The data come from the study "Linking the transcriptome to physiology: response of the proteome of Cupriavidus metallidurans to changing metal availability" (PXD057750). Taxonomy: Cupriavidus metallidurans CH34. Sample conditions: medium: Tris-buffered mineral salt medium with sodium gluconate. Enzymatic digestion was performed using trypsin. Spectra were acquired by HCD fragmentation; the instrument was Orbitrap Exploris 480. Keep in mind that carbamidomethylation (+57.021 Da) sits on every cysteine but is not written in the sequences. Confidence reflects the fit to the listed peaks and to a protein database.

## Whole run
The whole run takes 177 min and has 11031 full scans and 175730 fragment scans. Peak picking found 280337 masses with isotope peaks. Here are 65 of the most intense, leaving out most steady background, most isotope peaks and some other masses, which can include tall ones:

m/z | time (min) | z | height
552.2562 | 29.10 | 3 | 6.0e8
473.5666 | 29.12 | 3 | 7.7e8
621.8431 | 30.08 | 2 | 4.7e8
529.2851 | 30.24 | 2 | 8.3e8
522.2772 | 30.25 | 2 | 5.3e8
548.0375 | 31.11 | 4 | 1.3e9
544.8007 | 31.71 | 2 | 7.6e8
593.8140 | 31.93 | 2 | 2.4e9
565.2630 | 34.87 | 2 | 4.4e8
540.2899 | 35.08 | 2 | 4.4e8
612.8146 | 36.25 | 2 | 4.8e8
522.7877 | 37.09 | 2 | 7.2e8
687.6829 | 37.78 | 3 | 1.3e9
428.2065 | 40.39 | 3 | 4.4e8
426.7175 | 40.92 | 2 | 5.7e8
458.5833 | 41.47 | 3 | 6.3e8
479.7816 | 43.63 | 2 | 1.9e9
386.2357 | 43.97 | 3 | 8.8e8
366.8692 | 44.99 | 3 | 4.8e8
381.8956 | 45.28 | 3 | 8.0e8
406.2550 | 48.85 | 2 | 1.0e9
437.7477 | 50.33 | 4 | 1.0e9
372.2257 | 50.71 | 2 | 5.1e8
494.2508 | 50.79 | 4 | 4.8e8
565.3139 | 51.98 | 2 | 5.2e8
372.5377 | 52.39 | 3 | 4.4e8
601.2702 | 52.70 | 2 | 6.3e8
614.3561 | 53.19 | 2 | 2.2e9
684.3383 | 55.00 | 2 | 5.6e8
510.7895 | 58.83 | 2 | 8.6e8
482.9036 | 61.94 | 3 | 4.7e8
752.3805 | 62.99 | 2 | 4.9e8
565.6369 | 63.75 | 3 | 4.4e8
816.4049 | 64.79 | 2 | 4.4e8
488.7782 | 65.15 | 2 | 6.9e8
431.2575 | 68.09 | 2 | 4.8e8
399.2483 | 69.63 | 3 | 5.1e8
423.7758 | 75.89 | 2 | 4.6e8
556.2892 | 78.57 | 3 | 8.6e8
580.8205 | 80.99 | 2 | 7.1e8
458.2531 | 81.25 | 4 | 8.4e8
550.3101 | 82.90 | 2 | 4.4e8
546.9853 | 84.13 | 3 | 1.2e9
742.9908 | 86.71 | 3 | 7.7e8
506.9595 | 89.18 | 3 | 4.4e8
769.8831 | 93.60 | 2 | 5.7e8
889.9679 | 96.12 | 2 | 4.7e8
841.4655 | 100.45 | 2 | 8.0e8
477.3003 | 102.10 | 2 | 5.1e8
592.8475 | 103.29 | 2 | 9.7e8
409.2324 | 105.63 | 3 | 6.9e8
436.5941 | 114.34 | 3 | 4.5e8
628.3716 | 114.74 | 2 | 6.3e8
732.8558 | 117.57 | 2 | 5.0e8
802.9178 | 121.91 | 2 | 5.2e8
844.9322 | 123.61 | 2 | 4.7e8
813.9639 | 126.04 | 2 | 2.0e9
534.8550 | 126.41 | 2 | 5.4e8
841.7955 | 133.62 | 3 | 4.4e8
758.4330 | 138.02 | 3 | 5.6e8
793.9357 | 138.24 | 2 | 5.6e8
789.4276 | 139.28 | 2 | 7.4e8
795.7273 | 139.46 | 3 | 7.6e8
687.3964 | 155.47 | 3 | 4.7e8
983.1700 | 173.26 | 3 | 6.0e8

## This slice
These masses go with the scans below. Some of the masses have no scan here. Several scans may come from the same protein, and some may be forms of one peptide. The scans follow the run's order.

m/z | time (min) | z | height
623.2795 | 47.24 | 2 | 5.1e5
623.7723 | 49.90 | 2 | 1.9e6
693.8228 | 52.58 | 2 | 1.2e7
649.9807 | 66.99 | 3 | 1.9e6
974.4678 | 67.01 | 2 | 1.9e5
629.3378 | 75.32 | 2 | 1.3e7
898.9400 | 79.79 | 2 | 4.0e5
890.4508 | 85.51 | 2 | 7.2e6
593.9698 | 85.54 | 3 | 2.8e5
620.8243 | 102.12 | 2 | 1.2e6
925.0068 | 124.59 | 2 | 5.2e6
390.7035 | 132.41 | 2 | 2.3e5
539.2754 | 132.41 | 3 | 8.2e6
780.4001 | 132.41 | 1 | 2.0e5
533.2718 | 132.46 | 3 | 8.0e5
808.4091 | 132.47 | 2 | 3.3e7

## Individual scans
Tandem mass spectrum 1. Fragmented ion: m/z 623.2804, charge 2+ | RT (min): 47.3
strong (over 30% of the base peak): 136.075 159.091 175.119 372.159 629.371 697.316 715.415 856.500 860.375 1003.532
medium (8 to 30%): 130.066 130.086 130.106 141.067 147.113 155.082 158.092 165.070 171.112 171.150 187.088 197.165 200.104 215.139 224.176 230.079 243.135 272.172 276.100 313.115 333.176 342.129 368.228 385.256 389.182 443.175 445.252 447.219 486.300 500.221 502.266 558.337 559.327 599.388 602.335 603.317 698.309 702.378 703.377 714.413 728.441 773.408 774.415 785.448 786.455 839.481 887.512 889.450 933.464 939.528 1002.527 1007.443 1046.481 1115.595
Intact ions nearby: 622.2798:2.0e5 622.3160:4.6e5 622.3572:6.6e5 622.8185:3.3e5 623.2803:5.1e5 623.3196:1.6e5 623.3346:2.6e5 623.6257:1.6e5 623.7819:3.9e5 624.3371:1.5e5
Peptide: AGAWYSYNGEK
How sure: confident
Source protein: Protein RecA (recA, Q1LR74)
Assignments:
130.086  y1-NH3
136.075  imm. Y
147.113  y1
159.091  imm. W
200.104  b3
333.176  y3
447.219  y4
697.316  y6
860.375  y7
Likely co-fragmented peptide: EIM[Oxidation]QVALAQAR [z=2] - y1 175.119, b2 243.135, y4 445.252, y5 558.337, y6 629.371, y7 728.441, y8 856.500, y9 1003.532

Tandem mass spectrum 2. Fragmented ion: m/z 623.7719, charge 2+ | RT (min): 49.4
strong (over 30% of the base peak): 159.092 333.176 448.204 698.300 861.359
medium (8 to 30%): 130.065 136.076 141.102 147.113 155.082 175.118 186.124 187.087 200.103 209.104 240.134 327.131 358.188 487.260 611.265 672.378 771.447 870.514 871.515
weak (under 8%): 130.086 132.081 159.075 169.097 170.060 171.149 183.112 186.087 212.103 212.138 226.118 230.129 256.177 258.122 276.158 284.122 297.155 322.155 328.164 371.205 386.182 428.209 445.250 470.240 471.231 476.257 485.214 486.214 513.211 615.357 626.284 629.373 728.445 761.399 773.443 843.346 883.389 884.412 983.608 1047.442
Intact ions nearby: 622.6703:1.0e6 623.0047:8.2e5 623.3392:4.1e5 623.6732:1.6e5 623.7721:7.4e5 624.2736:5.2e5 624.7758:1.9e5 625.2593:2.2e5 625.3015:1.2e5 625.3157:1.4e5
Relative to scan 1, the neutral mass is about 0.98 Da heavier. Recurring here: scan 1's b3, y1 and y3. Shifted by that mass: that scan's y4 to 448.204, y6 to 698.300, y7 to 861.359.
Peptide: AGAWYSYN[Deamidated]GEK
How sure: confident
Source protein: Protein RecA (recA, Q1LR74)
Assignments:
130.086  y1-NH3
136.076  imm. Y
147.113  y1
159.092  imm. W
200.103  b3
230.129  int. AW-CO
258.122  int. AW
276.158  y2
333.176  y3
358.188  a4
386.182  b4
448.204  y4
611.265  y5
698.300  y6
843.346  y7-H2O
861.359  y7
1047.442  y8

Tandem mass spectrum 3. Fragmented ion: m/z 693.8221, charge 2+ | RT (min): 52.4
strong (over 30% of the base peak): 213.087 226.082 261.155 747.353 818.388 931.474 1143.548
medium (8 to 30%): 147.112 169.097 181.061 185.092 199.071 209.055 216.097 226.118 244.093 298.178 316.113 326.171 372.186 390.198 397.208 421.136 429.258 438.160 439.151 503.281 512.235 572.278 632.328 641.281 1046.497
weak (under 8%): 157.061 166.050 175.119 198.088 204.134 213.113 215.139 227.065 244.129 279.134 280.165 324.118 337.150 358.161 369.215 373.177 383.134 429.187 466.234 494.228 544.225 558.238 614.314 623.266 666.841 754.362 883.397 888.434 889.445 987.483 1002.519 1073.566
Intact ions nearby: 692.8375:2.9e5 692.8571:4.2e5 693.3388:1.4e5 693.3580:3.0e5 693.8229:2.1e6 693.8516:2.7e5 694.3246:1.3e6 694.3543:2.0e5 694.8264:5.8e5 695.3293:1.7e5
Peptide: ENPDIADEIENK
How sure: confident
Source protein: Protein RecA (recA, Q1LR74)
Assignments:
147.112  y1
185.092  int. PD-CO
213.087  int. PD
216.097  a2
226.082  b2-H2O
227.065  b2-NH3
244.093  b2
244.129  y2-NH3
261.155  y2
316.113  int. ADE
324.118  b3-NH3
326.171  int. PDI
358.161  int. DEI
372.186  y3-H2O
390.198  y3
397.208  int. PDIA
438.160  b4-H2O
439.151  b4-NH3
466.234  y8^2
503.281  y4
512.235  int. PDIAD
572.278  y10^2
614.314  y5-H2O
623.266  b6-NH3
632.328  y5
747.353  y6
818.388  y7
931.474  y8
1046.497  y9
1143.548  y10

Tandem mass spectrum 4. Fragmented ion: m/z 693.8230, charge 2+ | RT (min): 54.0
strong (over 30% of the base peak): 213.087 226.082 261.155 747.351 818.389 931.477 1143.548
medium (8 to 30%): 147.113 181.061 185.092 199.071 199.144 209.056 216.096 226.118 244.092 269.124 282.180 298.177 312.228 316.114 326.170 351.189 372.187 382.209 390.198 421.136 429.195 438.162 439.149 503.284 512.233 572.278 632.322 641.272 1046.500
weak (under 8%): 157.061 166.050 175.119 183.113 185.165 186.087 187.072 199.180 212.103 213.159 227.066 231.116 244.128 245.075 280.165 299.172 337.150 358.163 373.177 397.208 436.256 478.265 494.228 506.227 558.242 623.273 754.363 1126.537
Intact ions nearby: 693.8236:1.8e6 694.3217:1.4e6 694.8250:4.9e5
Same precursor as scan 3, but 2 min later. The peaks in common include that scan's y4, y5, y6, y7, y8, y9, y10 and y10^2.
Peptide: ENPDIADEIENK
How sure: confident
Source protein: Protein RecA (recA, Q1LR74)
Assignments:
147.113  y1
185.092  int. PD-CO
187.072  int. AD
212.103  int. NP
213.087  int. PD
216.096  a2
226.082  b2-H2O
227.066  b2-NH3
244.092  b2
244.128  y2-NH3
245.075  int. DE
261.155  y2
316.114  int. ADE
326.170  int. PDI
358.163  int. DEI
372.187  y3-H2O
390.198  y3
397.208  int. PDIA
429.195  int. IADE
438.162  b4-H2O
439.149  b4-NH3
503.284  y4
512.233  int. PDIAD
572.278  y10^2
623.273  b6-NH3
632.322  y5
747.351  y6
818.389  y7
931.477  y8
1046.500  y9
1143.548  y10

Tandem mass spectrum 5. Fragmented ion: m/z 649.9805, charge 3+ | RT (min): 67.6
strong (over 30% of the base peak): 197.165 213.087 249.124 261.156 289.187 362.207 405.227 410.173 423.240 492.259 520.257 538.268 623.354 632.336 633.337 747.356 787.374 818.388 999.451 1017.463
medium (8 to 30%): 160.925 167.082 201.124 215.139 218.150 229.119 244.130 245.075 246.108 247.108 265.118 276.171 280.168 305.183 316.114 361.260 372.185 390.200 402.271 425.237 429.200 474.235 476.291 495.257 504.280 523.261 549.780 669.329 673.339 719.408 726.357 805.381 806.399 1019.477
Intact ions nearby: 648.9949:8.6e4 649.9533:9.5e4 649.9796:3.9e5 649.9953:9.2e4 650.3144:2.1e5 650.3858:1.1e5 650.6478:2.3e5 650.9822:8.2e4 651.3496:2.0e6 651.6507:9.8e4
Against scan 4, the neutral mass is about 561.29 Da heavier. The peaks in common include scan 4's y2, y3, y5, y6 and y7. Moved by the same mass: that scan's b2 to 805.381 (b6 here).
Peptide: EYLRENPDIADEIENK
How sure: probable
Source protein: Protein RecA (recA, Q1LR74)
Assignments:
244.130  y2-NH3
261.156  y2
265.118  a2
316.114  int. ADE
372.185  y3-H2O
390.200  y3
429.200  int. IADE
632.336  y5
673.339  b5-H2O
747.356  y6
787.374  b6-H2O
805.381  b6
818.388  y7
999.451  b8-H2O
1017.463  b8

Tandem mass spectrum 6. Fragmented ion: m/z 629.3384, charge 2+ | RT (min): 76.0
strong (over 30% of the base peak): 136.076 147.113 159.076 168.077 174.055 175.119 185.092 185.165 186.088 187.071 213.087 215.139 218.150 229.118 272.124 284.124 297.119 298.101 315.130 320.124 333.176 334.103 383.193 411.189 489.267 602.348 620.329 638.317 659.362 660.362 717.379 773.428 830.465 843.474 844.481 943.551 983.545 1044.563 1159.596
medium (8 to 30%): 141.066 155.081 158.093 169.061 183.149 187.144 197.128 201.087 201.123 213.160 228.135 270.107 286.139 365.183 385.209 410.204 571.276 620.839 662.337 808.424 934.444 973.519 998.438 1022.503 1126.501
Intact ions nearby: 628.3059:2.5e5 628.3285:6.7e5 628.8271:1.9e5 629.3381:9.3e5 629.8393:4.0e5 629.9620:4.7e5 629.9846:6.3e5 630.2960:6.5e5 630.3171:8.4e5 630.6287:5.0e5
Peptide: QGEIIDLGVDAK
How sure: confident
Source protein: Protein RecA (recA, Q1LR74)
Assignments:
147.113  y1
158.093  a2
159.076  int. GE-CO
168.077  b2-H2O
169.061  b2-NH3
186.088  b2
187.071  int. GE
201.123  y2-NH3
218.150  y2
229.118  int. ID
272.124  int. GVD
286.139  int. DLG
297.119  b3-H2O
298.101  b3-NH3
315.130  b3
333.176  y3
385.209  int. DLGV
410.204  b4-H2O
411.189  b4-NH3
489.267  y5
602.348  y6
620.329  precursor-H2O^2
638.317  b6-H2O
717.379  y7
808.424  b8-H2O
830.465  y8
943.551  y9
1022.503  b10-H2O

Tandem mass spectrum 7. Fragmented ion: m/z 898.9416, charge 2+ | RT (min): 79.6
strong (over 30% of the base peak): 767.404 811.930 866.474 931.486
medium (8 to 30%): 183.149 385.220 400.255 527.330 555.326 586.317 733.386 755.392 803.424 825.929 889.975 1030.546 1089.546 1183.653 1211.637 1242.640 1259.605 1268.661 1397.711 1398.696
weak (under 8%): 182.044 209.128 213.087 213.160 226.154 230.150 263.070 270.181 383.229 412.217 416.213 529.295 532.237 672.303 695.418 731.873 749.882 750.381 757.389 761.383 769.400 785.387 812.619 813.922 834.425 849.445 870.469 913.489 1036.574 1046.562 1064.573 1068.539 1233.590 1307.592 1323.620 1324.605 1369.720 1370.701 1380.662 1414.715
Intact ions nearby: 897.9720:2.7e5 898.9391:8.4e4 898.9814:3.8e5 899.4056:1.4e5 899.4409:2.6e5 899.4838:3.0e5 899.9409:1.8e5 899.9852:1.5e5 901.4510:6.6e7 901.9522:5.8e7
Peptide: no confident match

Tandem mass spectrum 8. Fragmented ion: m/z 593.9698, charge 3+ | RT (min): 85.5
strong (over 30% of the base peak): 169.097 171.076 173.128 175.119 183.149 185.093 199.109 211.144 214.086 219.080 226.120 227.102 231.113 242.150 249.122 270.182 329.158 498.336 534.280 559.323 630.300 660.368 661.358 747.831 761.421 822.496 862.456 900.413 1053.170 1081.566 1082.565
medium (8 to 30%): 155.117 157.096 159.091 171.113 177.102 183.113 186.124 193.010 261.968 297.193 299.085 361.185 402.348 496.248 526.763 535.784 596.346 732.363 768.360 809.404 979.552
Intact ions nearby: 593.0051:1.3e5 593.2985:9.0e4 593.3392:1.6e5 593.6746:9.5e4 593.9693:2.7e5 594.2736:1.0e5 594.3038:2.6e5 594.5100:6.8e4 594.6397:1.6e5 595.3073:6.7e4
Peptide: IGVMFGSPETTTGGNALK
How sure: probable
Source protein: Protein RecA (recA, Q1LR74)
Assignments:
171.113  b2
270.182  b3
496.248  y10^2
535.784  y11-H2O^2
559.323  y6
660.368  y7
761.421  y8
862.456  y9
900.413  b9-H2O

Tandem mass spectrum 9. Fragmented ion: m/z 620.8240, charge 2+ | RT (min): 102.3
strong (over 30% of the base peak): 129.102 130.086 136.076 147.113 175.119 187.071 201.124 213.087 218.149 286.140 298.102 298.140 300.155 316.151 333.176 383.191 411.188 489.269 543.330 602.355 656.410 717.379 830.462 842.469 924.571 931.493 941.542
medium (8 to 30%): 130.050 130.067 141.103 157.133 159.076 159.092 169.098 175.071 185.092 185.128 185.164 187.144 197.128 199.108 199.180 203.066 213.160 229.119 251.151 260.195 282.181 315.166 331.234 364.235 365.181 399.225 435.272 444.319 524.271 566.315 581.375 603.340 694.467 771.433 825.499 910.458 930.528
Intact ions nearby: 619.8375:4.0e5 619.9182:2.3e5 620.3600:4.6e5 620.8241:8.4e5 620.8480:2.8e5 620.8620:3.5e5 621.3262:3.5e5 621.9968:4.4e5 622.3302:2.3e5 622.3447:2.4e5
Relative to scan 6, this peptide measures about 17.03 Da lighter. Shared peaks include that scan's y1, y2, y3, y5, y6, y7 and y8. Moved by the same mass: that scan's b3 to 298.102.
Peptide: [Gln->pyro-Glu]-QGEIIDLGVDAK
How sure: confident
Source protein: Protein RecA (recA, Q1LR74)
Assignments:
129.102  y1-H2O
130.086  y1-NH3
147.113  y1
201.124  y2-NH3
218.149  y2
286.140  int. DLG
298.102  b3
300.155  int. GEI
315.166  y3-H2O
316.151  y3-NH3
333.176  y3
383.191  a4
399.225  int. IDLG
411.188  b4
489.269  y5
524.271  b5
602.355  y6
717.379  y7
830.462  y8

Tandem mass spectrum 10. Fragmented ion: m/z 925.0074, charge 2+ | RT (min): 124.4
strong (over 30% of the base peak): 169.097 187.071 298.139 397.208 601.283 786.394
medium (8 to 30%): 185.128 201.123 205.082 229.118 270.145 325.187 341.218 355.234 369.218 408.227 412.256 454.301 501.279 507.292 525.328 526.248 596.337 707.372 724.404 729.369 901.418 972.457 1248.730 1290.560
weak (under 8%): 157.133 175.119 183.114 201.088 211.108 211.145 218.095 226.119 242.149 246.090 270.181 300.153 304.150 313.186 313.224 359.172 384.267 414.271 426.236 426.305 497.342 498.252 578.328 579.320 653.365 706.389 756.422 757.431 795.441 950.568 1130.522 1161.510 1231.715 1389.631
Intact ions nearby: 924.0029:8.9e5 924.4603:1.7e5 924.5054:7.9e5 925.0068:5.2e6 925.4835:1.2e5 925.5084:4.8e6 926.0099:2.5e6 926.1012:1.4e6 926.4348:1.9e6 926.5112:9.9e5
Peptide: LALGVAPLNTVAGAPAEVEG
How sure: probable
Source protein: Protein RecA (recA, Q1LR74)
Assignments:
157.133  a2
185.128  b2
187.071  y2-H2O
205.082  y2
304.150  y3
355.234  b4
426.305  a5
454.301  b5
601.283  y6
950.568  b10
1231.715  b14-NH3
1248.730  b14

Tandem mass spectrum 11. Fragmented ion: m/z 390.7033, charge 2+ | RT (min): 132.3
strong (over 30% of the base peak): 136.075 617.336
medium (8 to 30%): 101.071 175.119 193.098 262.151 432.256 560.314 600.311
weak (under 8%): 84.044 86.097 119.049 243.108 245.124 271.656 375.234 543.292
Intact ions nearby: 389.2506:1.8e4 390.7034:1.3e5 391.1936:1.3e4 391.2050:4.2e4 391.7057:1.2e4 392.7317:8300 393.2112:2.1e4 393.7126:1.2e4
Peptide: YGQGISR
How sure: confident
Source protein: Protein RecA (recA, Q1LR74)
Assignments:
84.044  imm. Q-NH3
86.097  imm. L/I
101.071  imm. Q
136.075  imm. Y
175.119  y1
193.098  a2
243.108  int. GQG
245.124  y2-NH3
262.151  y2
271.656  y5-H2O^2
375.234  y3
432.256  y4
543.292  y5-NH3
560.314  y5
600.311  y6-NH3
617.336  y6

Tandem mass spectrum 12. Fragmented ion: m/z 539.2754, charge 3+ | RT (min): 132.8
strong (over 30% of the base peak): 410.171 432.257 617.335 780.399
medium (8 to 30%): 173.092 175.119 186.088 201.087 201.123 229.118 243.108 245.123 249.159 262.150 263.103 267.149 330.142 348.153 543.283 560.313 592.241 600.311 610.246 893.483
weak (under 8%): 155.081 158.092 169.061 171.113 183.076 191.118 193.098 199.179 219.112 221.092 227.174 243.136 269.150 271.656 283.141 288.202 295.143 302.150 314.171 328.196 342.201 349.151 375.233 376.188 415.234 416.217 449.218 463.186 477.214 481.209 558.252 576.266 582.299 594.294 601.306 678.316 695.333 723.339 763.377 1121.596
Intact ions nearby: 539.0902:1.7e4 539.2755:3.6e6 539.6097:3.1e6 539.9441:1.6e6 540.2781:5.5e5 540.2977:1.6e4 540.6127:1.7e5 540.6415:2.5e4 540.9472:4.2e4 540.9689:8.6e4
Compared with scan 11, this peptide measures about 835.41 Da heavier. The two peak together, so the shorter may have broken off the longer in the ion source. Shared peaks include that scan's y1, y2, y3, y4, y5 and y6.
Peptide: EAFFDILYGQGISR
How sure: confident
Source protein: Protein RecA (recA, Q1LR74)
Assignments:
158.092  y1-NH3
171.113  int. GI
173.092  a2
175.119  y1
183.076  b2-H2O
186.088  int. GQ
191.118  int. AF-CO
193.098  int. YG-CO
199.179  int. IL-CO
201.087  b2
201.123  int. IS
219.112  int. AF
221.092  int. YG
227.174  int. IL
229.118  int. DI
243.108  int. GQG
245.123  y2-NH3
262.150  y2
263.103  int. FD
267.149  int. FF-CO
271.656  y5-H2O^2
295.143  int. FF
330.142  b3-H2O
342.201  int. DIL
348.153  b3
349.151  int. YGQ
375.233  y3
376.188  int. FDI
410.171  int. FFD
415.234  y4-NH3
432.257  y4
477.214  b4-H2O
481.209  int. AFFD
543.283  y5-NH3
560.313  y5
592.241  b5-H2O
600.311  y6-NH3
610.246  b5
617.335  y6
723.339  b6
763.377  y7-NH3
780.399  y7
893.483  y8
1121.596  y10

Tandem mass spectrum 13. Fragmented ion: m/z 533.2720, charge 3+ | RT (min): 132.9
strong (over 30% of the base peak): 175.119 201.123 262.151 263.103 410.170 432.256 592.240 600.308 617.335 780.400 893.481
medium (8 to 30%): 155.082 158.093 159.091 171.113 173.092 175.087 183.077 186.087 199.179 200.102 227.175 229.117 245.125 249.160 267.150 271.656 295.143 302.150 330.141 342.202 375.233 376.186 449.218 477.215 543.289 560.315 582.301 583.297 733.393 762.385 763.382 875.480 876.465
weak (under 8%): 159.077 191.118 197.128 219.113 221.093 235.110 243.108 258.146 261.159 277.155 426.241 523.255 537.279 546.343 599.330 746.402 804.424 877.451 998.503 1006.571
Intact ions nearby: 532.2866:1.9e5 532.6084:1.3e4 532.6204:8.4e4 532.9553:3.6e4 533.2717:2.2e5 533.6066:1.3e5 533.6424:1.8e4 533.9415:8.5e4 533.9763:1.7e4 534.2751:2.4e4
Relative to scan 12, the neutral mass is about 18.01 Da lighter. Shared peaks include that scan's y1, y2, y3, y4, y5, y6, y7 and y8. Shifted by that mass: that scan's b2 to 183.077, b3 to 330.141, b5 to 592.240.
Peptide: [Glu->pyro-Glu]-EAFFDILYGQGISR
How sure: likely
Source protein: Protein RecA (recA, Q1LR74), if the peptide is right
Assignments:
155.082  a2
158.093  y1-NH3
171.113  int. GI
175.119  y1
183.077  b2
186.087  int. GQ
191.118  int. AF-CO
199.179  int. IL-CO
201.123  int. IS
219.113  int. AF
221.093  int. YG
227.175  int. IL
229.117  int. DI
235.110  int. FD-CO
243.108  int. GQG
245.125  y2-NH3
249.160  int. LY-CO
258.146  int. GIS
262.151  y2
263.103  int. FD
267.150  int. FF-CO
271.656  y5-H2O^2
277.155  int. LY
295.143  int. FF
302.150  a3
330.141  b3
342.202  int. DIL
375.233  y3
376.186  int. FDI
410.170  int. FFD
432.256  y4
449.218  a4
477.215  b4
523.255  int. FFDI
543.289  y5-NH3
560.315  y5
592.240  b5
599.330  y6-H2O
600.308  y6-NH3
617.335  y6
762.385  y7-H2O
763.382  y7-NH3
780.400  y7
875.480  y8-H2O
876.465  y8-NH3
893.481  y8
1006.571  y9

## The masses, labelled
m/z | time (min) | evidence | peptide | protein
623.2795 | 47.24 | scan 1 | AGAWYSYNGEK | recA
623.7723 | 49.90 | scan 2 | AGAWYSYN[Deamidated]GEK | recA
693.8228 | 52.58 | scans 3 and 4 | ENPDIADEIENK | recA
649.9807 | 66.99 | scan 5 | EYLRENPDIADEIENK | recA
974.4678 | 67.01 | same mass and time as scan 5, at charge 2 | EYLRENPDIADEIENK | recA
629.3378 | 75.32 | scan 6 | QGEIIDLGVDAK | recA
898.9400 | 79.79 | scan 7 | unassigned | -
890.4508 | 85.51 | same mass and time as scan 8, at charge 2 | IGVMFGSPETTTGGNALK | recA
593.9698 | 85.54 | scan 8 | IGVMFGSPETTTGGNALK | recA
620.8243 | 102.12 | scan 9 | [Gln->pyro-Glu]-QGEIIDLGVDAK | recA
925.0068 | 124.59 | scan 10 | LALGVAPLNTVAGAPAEVEG | recA
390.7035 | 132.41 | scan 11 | YGQGISR | recA
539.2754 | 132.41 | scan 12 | EAFFDILYGQGISR | recA
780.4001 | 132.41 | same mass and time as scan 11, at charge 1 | YGQGISR | recA
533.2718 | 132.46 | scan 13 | [Glu->pyro-Glu]-EAFFDILYGQGISR (uncertain) | recA, if the peptide is right
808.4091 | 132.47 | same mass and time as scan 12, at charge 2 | EAFFDILYGQGISR | recA

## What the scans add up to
- Scans 1, 2, 3, 4, 5, 6, 8, 9, 10, 11 and 12: 8 peptides of Protein RecA (recA, Q1LR74). These scans cover residues 208-225, 266-291, 296-306, 316-331 and 334-353 of its 353 residues. Scan 13 may belong here too.